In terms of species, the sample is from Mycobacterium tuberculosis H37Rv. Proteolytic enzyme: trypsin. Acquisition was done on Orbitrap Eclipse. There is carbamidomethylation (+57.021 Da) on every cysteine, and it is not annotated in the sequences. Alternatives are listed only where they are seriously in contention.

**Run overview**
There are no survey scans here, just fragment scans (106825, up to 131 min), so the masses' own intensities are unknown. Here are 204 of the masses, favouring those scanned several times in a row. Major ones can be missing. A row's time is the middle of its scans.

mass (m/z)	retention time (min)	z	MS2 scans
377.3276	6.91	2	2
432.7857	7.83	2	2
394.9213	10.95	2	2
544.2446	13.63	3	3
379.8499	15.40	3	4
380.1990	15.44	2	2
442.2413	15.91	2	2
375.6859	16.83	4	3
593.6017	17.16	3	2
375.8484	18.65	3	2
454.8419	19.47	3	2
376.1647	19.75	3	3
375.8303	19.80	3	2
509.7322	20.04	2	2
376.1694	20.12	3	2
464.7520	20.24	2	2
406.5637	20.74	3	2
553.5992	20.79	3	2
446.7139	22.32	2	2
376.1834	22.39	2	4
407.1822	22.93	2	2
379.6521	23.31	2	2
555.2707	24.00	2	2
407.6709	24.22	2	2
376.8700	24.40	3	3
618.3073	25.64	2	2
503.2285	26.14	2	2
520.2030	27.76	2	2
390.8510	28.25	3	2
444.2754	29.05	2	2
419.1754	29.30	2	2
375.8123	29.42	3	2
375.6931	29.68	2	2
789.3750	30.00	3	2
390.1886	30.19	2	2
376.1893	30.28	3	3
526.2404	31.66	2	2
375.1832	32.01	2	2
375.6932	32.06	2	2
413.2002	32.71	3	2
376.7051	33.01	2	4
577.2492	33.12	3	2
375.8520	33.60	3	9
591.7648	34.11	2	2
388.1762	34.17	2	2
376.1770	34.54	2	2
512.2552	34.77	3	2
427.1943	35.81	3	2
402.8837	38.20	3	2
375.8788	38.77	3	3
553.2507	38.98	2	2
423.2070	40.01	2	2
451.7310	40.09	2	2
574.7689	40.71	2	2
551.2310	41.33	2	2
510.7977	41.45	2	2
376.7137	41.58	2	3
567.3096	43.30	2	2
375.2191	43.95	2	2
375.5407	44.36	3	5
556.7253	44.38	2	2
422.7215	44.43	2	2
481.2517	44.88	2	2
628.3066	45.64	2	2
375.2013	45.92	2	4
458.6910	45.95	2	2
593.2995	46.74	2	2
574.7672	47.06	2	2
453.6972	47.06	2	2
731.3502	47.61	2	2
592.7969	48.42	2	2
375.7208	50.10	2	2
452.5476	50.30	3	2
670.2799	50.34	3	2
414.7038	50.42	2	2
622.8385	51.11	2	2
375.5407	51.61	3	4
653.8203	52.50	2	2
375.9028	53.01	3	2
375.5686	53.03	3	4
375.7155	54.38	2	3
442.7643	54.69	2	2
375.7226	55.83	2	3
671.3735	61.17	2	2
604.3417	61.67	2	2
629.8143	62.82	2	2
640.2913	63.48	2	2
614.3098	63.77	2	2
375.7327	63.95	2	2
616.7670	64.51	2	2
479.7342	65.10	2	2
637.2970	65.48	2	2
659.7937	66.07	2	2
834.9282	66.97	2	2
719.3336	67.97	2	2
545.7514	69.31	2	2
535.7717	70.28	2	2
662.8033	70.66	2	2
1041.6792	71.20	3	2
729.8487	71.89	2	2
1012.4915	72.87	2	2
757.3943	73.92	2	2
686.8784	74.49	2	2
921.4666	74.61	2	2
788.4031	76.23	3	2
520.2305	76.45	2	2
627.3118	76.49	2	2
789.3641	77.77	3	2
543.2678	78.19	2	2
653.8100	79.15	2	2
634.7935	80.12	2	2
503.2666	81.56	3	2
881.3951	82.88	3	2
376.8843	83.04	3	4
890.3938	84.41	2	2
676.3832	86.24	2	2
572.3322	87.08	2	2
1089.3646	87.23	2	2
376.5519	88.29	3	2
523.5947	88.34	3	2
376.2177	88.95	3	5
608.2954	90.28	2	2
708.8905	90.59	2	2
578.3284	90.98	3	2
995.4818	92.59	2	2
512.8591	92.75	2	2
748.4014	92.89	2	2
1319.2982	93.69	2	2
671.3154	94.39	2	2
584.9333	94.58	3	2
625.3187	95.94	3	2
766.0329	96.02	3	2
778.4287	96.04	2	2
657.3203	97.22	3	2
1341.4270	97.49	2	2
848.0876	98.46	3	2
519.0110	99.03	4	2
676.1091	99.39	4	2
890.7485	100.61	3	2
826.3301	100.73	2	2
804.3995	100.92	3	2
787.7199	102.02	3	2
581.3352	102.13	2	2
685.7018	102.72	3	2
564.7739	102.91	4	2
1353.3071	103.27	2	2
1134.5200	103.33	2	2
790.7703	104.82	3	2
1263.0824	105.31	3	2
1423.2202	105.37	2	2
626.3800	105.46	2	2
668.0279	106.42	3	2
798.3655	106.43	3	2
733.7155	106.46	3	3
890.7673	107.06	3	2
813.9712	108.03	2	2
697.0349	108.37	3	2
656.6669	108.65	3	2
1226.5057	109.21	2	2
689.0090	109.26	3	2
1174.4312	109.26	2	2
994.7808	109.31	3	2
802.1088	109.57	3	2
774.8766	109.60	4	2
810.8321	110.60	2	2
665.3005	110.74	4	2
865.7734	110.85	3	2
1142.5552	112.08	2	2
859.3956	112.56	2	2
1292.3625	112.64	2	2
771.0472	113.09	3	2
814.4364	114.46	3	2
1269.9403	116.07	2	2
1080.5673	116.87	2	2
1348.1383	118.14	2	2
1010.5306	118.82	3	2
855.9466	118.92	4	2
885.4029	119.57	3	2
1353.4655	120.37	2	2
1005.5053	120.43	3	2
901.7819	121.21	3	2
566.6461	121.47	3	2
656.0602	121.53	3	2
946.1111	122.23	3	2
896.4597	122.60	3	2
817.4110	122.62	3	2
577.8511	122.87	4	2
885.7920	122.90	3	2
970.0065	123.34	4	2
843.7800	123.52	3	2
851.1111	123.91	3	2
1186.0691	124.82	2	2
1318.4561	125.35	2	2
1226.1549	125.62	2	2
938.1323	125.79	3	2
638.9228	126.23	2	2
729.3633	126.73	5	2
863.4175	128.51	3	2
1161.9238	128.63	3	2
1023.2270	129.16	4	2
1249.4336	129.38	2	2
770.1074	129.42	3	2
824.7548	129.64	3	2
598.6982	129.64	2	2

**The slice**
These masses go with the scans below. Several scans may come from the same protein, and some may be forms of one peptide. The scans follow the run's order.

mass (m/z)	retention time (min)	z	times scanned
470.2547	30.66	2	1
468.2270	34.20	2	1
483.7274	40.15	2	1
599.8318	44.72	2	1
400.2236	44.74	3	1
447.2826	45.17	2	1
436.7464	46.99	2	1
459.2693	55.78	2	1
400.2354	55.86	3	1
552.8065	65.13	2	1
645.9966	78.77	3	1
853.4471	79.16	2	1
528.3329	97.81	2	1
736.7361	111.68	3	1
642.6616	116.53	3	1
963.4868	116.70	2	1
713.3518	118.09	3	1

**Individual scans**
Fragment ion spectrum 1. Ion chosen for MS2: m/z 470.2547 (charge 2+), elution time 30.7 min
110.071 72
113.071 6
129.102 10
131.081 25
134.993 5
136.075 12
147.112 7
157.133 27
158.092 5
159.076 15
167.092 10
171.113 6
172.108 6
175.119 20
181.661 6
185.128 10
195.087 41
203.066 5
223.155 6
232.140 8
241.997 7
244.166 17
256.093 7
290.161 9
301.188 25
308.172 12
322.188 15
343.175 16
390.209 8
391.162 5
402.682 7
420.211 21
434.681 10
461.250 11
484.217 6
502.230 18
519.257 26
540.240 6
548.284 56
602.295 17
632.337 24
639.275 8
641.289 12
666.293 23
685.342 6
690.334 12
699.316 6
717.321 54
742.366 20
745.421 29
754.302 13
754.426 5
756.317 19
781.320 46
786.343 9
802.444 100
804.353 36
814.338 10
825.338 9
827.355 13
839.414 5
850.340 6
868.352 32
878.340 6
Identified fragments: 110.071 [imm H]; 158.092 [y1-17]; 167.092 [a2]; 175.119 [y1]; 195.087 [b2]; 290.161 [b3-18]; 308.172 [b3]; 390.209 [y3]; 461.250 [precursor-18(2+)]; 502.230 [y4-17]; 519.257 [y4]; 632.337 [y5]; 745.421 [y6]; 802.444 [y7]
Interpretation: HGLLEQSR [high, 99%]
Further peaks fit a co-eluting peptide: TPGHPEFR, charge 2, m/z 470.74; its peaks: 322.188 [y2]; 548.284 [y4]; 685.342 [y5]; 742.366 [y6]; 839.414 [y7]

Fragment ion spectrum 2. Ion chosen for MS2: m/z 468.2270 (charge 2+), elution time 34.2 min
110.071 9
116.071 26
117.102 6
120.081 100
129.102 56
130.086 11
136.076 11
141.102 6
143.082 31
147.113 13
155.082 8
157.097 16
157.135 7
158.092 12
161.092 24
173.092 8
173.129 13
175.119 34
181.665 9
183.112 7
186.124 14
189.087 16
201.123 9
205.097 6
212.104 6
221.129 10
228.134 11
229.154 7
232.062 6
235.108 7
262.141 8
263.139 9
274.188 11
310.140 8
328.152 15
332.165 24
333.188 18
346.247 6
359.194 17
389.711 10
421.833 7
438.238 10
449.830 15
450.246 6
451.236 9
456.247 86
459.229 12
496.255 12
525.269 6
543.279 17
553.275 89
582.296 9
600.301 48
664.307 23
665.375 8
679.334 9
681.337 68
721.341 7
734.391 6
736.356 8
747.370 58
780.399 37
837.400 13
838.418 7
Identified fragments: 120.081 [imm F]; 129.102 [y1-18]; 130.086 [y1-17]; 147.113 [y1]; 161.092 [a2]; 189.087 [b2]; 262.141 [y2]; 263.139 [y5-18(2+)]; 310.140 [internal PPD]; 359.194 [y3]; 438.238 [y4-18]; 456.247 [y4]; 525.269 [y5-18]; 543.279 [y5]; 582.296 [y6-18]; 600.301 [y6]; 747.370 [y7]
Interpretation: STFGSPPDK [high, 99%]
Further peaks fit a co-eluting peptide: GVVQGYSAR, charge 2, m/z 468.75; its peaks: 157.097 [b2]; 175.119 [y1]; 333.188 [y3]; 496.255 [y4]; 553.275 [y5]; 681.337 [y6]; 780.399 [y7]

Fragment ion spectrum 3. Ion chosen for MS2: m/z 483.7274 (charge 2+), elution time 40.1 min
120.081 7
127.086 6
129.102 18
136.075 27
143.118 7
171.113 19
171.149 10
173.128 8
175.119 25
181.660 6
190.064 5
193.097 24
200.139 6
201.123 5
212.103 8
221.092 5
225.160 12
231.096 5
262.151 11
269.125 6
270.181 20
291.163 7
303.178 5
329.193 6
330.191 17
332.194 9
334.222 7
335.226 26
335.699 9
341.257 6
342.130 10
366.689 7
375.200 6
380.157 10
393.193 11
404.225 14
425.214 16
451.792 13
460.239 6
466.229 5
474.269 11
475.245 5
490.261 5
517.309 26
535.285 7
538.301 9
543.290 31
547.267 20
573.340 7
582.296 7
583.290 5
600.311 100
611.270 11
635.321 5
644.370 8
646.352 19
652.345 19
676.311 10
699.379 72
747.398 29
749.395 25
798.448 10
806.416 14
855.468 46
Identified fragments: 136.075 [imm Y]; 175.119 [y1]; 190.064 [a2]; 262.151 [y2]; 366.689 [y6-17(2+)]; 375.200 [y6(2+)]; 425.214 [y3]; 538.301 [y4]; 635.321 [y5-17]; 652.345 [y5]; 749.395 [y6]; 806.416 [y7]
Interpretation: CGPNLYSR [high, 99%]

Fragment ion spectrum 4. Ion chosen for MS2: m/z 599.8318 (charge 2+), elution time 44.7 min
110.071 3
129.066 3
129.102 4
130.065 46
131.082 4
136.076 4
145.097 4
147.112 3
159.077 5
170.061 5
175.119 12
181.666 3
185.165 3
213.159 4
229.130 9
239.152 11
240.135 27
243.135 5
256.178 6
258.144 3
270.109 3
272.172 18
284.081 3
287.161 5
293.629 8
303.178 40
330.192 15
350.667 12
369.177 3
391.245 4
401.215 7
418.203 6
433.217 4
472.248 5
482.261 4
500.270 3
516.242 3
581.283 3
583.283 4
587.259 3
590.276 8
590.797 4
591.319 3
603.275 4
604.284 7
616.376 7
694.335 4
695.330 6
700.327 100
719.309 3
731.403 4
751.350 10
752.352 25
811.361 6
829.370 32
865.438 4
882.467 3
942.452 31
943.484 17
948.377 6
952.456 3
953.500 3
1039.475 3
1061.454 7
Identified fragments: 175.119 [y1]; 229.130 [y2-17]; 239.152 [b2-17]; 256.178 [b2]; 433.217 [b8-17(2+)]; 472.248 [y9(2+)]; 583.283 [b5]; 591.319 [precursor-17(2+)]; 616.376 [y6]; 731.403 [y7]; 865.438 [b8-17]; 882.467 [b8]; 943.484 [y9]; 953.500 [b9]
Interpretation: VRPDDLSVAAR [high, 99%]
Further peaks fit a co-eluting peptide: GTVLEPSDEPR, charge 2, m/z 600.30; its peaks: 159.077 [b2]; 258.144 [b3]; 272.172 [y2]; 401.215 [y3]; 500.270 [b5]; 516.242 [y4]; 603.275 [y5]; 700.327 [y6]; 829.370 [y7]; 942.452 [y8]

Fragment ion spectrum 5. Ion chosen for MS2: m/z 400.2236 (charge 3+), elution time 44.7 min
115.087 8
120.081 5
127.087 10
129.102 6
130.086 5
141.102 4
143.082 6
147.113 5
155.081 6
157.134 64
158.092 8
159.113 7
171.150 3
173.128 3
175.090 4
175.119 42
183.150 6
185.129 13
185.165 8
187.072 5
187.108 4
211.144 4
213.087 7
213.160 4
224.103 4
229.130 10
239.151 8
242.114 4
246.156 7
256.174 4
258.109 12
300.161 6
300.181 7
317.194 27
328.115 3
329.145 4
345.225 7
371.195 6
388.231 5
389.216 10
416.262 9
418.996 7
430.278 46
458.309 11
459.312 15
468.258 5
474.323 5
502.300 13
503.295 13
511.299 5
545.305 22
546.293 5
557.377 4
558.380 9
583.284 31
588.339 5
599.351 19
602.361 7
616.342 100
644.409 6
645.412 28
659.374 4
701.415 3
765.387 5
Same neutral mass as scan 4, at another charge and at about the same time. Shared peaks include scan 4's b2, b5 and y1.
Identified fragments: 120.081 [b2-17(2+)]; 158.092 [y1-17]; 175.119 [y1]; 229.130 [y2-17]; 239.151 [b2-17]; 246.156 [y2]; 256.174 [b2]; 300.181 [y6-17(2+)]; 317.194 [y3]; 328.115 [internal PDD]; 416.262 [y4]; 468.258 [b4]; 503.295 [y5]; 583.284 [b5]; 599.351 [y6-17]; 765.387 [b7-18]
Interpretation: VRPDDLSVAAR [high, 99%]
Further peaks fit a co-eluting peptide: GPSVLVAR, charge 2, m/z 399.75; its peaks: 155.081 [b2]; 242.114 [b3]; 345.225 [y3]; 458.309 [y4]; 557.377 [y5]; 644.409 [y6]

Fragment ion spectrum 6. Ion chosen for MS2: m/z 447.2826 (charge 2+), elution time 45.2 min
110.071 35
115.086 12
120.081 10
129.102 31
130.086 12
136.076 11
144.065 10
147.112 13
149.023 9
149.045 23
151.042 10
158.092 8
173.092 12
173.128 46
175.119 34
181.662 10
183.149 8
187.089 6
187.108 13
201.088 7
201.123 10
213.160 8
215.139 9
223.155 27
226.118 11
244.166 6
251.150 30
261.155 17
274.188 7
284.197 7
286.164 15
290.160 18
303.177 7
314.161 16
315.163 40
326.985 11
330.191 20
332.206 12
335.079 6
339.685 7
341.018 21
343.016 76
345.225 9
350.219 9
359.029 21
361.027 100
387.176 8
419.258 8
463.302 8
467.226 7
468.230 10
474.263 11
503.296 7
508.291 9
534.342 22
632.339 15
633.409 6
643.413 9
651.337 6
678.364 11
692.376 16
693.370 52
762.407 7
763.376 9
Identified fragments: 110.071 [imm H]; 129.102 [y1-18]; 130.086 [y1-17]; 147.112 [y1]; 223.155 [a2]; 251.150 [b2]; 261.155 [y2]; 332.206 [b3-18]; 350.219 [b3]; 463.302 [b4]; 534.342 [b5]; 633.409 [b6]; 643.413 [y6]
Interpretation: HLVLAVNK [high, 99%]

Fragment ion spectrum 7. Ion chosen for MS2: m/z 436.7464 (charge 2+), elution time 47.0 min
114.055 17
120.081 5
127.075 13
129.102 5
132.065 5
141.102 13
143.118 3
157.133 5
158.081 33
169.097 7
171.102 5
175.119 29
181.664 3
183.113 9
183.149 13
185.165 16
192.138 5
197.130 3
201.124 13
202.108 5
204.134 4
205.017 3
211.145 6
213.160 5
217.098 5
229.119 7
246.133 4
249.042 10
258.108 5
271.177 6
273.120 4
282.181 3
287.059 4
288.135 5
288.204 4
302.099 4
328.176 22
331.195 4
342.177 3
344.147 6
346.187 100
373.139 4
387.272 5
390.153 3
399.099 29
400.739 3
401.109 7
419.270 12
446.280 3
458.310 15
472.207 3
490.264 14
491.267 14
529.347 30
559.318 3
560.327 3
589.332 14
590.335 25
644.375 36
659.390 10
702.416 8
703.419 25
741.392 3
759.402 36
Identified fragments: 175.119 [y1]; 201.124 [a2]; 229.119 [b2]; 258.108 [internal DAA]; 271.177 [y2-17]; 288.204 [y2]; 302.099 [internal DDA]; 344.147 [b3]; 373.139 [internal DDAA]; 387.272 [y3]; 458.310 [y4]; 529.347 [y5]; 644.375 [y6]; 741.392 [y7-18]; 759.402 [y7]
Interpretation: LDDAAVIR [high, 99%]
Further peaks fit a co-eluting peptide: APLVTVDR, charge 2, m/z 435.76; its peaks: 169.097 [b2]; 282.181 [b3]; 490.264 [y4]; 589.332 [y5]; 702.416 [y6]

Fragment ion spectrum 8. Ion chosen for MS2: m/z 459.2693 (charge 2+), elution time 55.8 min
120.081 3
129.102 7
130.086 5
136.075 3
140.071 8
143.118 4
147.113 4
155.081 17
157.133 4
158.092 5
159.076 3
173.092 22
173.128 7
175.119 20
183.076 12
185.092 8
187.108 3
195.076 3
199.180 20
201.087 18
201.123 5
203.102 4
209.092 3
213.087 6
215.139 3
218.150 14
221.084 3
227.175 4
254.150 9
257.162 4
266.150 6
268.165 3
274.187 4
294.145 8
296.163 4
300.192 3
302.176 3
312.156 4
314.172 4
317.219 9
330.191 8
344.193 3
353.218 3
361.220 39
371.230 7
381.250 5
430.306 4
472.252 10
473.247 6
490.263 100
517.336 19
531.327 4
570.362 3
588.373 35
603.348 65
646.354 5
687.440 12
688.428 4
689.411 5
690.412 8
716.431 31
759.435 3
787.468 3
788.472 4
Identified fragments: 129.102 [y1-18]; 130.086 [y1-17]; 147.113 [y1]; 201.123 [y2-17]; 203.102 [a2]; 213.087 [b2-18]; 218.150 [y2]; 300.192 [y3-17]; 312.156 [b3-18]; 317.219 [y3]; 371.230 [internal VASL]; 430.306 [y4]; 517.336 [y5]; 570.362 [y6-18]; 588.373 [y6]; 687.440 [y7]
Interpretation: ETVASLVAK [high, 99%]

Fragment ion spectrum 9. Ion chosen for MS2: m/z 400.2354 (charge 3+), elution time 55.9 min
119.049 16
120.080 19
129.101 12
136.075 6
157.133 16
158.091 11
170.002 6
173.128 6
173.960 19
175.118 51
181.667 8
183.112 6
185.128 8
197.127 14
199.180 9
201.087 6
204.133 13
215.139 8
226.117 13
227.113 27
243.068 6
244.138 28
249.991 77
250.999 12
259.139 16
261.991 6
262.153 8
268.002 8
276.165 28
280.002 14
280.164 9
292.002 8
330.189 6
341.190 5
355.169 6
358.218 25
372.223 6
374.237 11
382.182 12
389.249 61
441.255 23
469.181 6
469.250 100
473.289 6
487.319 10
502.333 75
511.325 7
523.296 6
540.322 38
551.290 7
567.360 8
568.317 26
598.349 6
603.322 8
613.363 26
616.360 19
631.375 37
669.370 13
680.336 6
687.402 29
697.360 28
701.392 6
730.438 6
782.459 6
Identified fragments: 158.091 [y1-17]; 175.118 [y1]; 197.127 [internal LT-18]; 215.139 [internal LT]; 226.117 [internal PQ]; 227.113 [b2-17]; 244.138 [b2]; 259.139 [y2-17]; 276.165 [y2]; 341.190 [b3]; 372.223 [y3-17]; 389.249 [y3]; 441.255 [a4]; 469.250 [b4]; 502.333 [y4]; 540.322 [a5]; 551.290 [b5-17]; 568.317 [b5]; 613.363 [y5-18]; 631.375 [y5]; 680.336 [b6-17]; 697.360 [b6]; 730.438 [y6]
Interpretation: SRPQVELLTR [high, 99%]

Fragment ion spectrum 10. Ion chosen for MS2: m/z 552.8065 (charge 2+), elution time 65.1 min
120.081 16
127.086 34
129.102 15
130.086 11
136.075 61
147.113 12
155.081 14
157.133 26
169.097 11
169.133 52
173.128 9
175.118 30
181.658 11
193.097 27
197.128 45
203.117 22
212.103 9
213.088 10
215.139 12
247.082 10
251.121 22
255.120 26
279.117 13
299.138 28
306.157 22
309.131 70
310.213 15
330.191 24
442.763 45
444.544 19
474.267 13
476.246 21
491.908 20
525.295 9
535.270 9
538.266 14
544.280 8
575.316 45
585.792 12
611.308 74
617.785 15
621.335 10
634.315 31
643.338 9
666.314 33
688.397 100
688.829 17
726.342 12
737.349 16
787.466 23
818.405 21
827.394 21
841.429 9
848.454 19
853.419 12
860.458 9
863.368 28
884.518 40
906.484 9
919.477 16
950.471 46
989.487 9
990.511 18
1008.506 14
Identified fragments: 136.075 [imm Y]; 175.118 [y1]; 193.097 [a2]; 310.213 [internal PVI]; 442.763 [y8(2+)]; 476.246 [y4]; 575.316 [y5]; 688.397 [y6]; 787.466 [y7]; 884.518 [y8]
Interpretation: GYPVIVEATR [high, 99%]

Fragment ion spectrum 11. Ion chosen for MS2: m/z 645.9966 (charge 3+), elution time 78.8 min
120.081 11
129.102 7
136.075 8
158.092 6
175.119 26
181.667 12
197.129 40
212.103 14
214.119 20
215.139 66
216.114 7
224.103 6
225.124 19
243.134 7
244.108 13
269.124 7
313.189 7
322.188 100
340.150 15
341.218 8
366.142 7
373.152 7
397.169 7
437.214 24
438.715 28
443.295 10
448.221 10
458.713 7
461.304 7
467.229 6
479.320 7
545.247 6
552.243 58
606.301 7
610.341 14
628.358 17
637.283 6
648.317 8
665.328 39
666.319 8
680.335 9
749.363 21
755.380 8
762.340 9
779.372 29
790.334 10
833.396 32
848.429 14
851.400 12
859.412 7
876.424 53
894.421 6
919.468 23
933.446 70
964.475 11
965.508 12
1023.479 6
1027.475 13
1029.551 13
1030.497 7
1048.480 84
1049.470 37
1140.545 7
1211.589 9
Identified fragments: 158.092 [y1-17]; 175.119 [y1]; 214.119 [b2]; 313.189 [b3]; 467.229 [b5-17]; 606.301 [y12(2+)]; 637.283 [y6]; 755.380 [y16(2+)]; 833.396 [y8]; 1027.475 [y10]; 1140.545 [y11]; 1211.589 [y12]
Interpretation: VNVNGGAIALGHPVGCTGSR [fairly high, 90%]
Further peaks fit a co-eluting peptide: ELDGPNIDDFR, charge 2, m/z 645.80; its peaks: 243.134 [b2]; 322.188 [y2]; 437.214 [y3]; 552.243 [y4]; 665.328 [y5]; 779.372 [y6]; 876.424 [y7]; 933.446 [y8]

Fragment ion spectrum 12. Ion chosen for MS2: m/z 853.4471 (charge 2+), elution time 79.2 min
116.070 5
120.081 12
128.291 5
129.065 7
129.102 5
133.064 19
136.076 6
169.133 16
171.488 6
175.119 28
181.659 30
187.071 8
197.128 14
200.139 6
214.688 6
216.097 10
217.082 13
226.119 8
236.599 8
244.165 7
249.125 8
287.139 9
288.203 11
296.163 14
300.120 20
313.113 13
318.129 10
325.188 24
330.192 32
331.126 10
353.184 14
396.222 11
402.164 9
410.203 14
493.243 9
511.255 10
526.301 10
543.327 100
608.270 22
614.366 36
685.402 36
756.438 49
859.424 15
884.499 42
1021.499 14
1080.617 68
Identified fragments: 129.065 [internal AG]; 175.119 [y1]; 197.128 [a2]; 216.097 [internal GGT]; 217.082 [internal TD]; 226.119 [internal APG]; 288.203 [y2]; 296.163 [b3]; 325.188 [a4]; 331.126 [internal GGTD]; 353.184 [b4]; 396.222 [internal PVQA]; 410.203 [b5]; 493.243 [b6-18]; 511.255 [b6]; 526.301 [y5-17]; 543.327 [y5]; 608.270 [b7-18]; 614.366 [y6]; 685.402 [y7]; 756.438 [y8]; 884.499 [y9]; 1021.499 [b11]; 1080.617 [y11]
Interpretation: [Gln->pyro-Glu]-QLAGGTDPVQAAAPGTIR [high, 99%]

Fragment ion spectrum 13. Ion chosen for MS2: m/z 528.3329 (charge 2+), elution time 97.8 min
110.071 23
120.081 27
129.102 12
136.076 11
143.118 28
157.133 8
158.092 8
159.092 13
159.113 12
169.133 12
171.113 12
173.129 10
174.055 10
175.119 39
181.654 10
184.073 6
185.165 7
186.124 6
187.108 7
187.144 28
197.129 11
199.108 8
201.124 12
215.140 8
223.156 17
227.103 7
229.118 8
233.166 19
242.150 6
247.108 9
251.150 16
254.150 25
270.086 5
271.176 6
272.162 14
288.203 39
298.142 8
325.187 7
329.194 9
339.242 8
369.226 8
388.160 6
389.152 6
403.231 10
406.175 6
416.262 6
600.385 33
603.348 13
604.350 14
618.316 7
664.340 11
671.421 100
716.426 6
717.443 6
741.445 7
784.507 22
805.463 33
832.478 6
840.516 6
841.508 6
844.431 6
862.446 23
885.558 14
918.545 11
Identified fragments: 143.118 [a2]; 158.092 [y1-17]; 171.113 [b2]; 175.119 [y1]; 254.150 [b3-18]; 271.176 [y2-17]; 272.162 [b3]; 288.203 [y2]; 416.262 [y3]; 600.385 [y5]; 671.421 [y6]; 784.507 [y7]; 885.558 [y8]
Interpretation: GLTIAALQLR [high, 99%]

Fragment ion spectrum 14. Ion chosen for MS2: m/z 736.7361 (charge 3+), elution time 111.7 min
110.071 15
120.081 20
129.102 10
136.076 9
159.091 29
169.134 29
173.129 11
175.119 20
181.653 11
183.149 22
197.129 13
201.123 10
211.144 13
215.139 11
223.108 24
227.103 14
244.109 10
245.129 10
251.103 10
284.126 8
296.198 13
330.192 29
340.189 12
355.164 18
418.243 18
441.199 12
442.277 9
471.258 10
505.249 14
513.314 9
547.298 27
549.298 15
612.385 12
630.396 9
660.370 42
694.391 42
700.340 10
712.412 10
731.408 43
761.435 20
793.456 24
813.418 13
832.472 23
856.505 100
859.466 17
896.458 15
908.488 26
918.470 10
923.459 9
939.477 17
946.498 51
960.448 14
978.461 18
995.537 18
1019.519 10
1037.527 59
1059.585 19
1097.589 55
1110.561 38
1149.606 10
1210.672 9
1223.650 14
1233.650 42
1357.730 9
Identified fragments: 175.119 [y1]; 201.123 [a2]; 340.189 [b3-17]; 418.243 [y4]; 471.258 [b4]; 660.370 [y6]; 731.408 [y7]; 859.466 [y8]; 939.477 [b8]; 946.498 [y9]; 1059.585 [y10]
Interpretation: IDKNPELEPLLSQAIEAATR [fairly high, 90%]
Further peaks fit a co-eluting peptide: SYIDYAMSVIVGR, charge 2, m/z 737.38; its peaks: 251.103 [b2]; 630.396 [y6]; 761.435 [y7]; 832.472 [y8]; 995.537 [y9]; 1110.561 [y10]; 1223.650 [y11]

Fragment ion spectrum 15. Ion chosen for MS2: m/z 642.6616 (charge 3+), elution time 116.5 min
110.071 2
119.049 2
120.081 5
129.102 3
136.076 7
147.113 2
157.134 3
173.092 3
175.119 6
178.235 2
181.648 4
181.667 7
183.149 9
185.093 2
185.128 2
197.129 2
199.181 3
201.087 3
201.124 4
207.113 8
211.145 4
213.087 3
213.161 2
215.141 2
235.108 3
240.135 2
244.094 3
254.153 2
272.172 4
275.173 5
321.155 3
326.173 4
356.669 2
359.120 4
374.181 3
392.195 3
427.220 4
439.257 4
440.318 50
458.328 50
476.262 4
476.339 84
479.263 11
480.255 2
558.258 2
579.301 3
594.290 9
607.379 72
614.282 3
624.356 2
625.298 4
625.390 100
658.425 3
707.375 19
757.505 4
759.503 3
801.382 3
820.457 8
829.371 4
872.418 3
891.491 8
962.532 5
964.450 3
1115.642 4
Identified fragments: 120.081 [imm F]; 129.102 [y1-18]; 136.076 [imm Y]; 147.113 [y1]; 201.124 [y2-17]; 207.113 [a2]; 235.108 [b2]; 240.135 [y5(2+)]; 275.173 [y3]; 479.263 [y5]; 594.290 [y6]; 707.375 [y7]; 820.457 [y8]; 891.491 [y9]; 962.532 [y10]; 964.450 [b9]
Interpretation: YAPISEMTAAAILDGFGAK [high, 99%]

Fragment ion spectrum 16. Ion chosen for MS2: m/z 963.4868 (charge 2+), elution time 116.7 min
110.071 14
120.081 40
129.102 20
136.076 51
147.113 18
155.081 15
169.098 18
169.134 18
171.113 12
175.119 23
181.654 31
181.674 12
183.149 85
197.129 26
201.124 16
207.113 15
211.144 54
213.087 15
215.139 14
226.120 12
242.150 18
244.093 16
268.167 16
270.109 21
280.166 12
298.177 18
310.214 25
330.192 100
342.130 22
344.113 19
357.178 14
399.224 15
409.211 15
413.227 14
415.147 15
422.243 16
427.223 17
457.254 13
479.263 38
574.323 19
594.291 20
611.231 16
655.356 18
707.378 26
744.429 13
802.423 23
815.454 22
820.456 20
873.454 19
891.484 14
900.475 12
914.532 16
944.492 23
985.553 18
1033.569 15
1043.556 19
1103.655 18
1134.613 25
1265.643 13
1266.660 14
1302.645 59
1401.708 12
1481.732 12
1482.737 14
Same neutral mass as scan 15, in a different charge state and at about the same time. Shared peaks include that scan's y1, y5, y6, y7, y8 and y9.
Identified fragments: 120.081 [imm F]; 129.102 [y1-18]; 136.076 [imm Y]; 147.113 [y1]; 201.124 [y2-17]; 207.113 [a2]; 280.166 [internal PIS-18]; 298.177 [internal PIS]; 422.243 [y4]; 479.263 [y5]; 594.291 [y6]; 707.378 [y7]; 820.456 [y8]; 873.454 [y18-17(2+)]; 891.484 [y9]; 1033.569 [y11]; 1134.613 [y12]; 1265.643 [y13]; 1481.732 [y15]; 1482.737 [y15 iso1]
Interpretation: YAPISEMTAAAILDGFGAK [high, 99%]
Further peaks fit a co-eluting peptide: STPLVLGIGDNEM[Oxidation]FVGSDVAAFIEHTR, charge 3, m/z 964.48; its peaks: 175.119 [y1]; 399.224 [b4]; 413.227 [y3]; 655.356 [y5]; 802.423 [y6]; 944.492 [y8]; 1302.645 [y12]; 1401.708 [y13]

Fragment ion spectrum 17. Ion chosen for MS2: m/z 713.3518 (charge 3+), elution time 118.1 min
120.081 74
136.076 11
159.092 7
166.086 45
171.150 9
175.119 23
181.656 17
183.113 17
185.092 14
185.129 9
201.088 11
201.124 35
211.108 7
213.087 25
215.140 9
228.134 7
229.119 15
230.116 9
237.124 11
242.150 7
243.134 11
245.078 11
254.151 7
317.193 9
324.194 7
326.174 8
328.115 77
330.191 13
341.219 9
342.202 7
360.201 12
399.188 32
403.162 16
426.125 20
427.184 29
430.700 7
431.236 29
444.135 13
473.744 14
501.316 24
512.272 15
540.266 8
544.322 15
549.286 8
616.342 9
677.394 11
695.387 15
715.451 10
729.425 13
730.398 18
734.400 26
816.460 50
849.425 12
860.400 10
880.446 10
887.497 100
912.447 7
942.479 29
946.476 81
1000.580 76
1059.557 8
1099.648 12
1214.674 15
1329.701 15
Identified fragments: no assignments
Interpretation: no reliable match

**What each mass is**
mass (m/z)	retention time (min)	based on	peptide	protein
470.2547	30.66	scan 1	HGLLEQSR	cysNC
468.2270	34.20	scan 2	STFGSPPDK	Rv0508
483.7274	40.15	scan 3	CGPNLYSR	hemZ
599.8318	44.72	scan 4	VRPDDLSVAAR	Uncharacterized protein (I6X4D6)
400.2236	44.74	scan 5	VRPDDLSVAAR	Uncharacterized protein (I6X4D6)
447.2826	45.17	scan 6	HLVLAVNK	cysNC
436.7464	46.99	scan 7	LDDAAVIR	Uncharacterized protein (I6X4D6)
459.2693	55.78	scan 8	ETVASLVAK	ipdE2
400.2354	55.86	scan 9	SRPQVELLTR	Rv0508
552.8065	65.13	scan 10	GYPVIVEATR	fadA5
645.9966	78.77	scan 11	VNVNGGAIALGHPVGCTGSR	fadA5
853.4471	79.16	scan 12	[Gln->pyro-Glu]-QLAGGTDPVQAAAPGTIR	ndkA
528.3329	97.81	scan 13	GLTIAALQLR	ndkA
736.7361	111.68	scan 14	IDKNPELEPLLSQAIEAATR	Possible secreted protein (P95202)
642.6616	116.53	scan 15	YAPISEMTAAAILDGFGAK	Rv2658c
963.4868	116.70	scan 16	YAPISEMTAAAILDGFGAK	Rv2658c
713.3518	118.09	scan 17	unknown	-

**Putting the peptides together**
- Scans 1 and 6: 2 peptides of Bifunctional enzyme CysN/CysC (cysNC, P9WNM5). These scans cover residues 117-124 and 137-144 of its 614 residues.
- Scans 2 and 9: 2 peptides of Uncharacterized protein Rv0508 (Rv0508, P9WKS9). These scans cover residues 2-11 and 86-94 of its 97 residues.
- Scans 4, 5 and 7: 2 peptides of Uncharacterized protein (Rv2474c, I6X4D6). These scans cover residues 27-34 and 63-73 of its 217 residues.
- Scans 10 and 11: 2 peptides of Steroid 3-ketoacyl-CoA thiolase (fadA5, I6XHI4). These scans cover residues 2-11 and 336-355 of its 391 residues.
- Scans 12 and 13: 2 peptides of Nucleoside diphosphate kinase (ndkA, P9WJH7). These scans cover residues 30-39 and 87-104 of its 136 residues.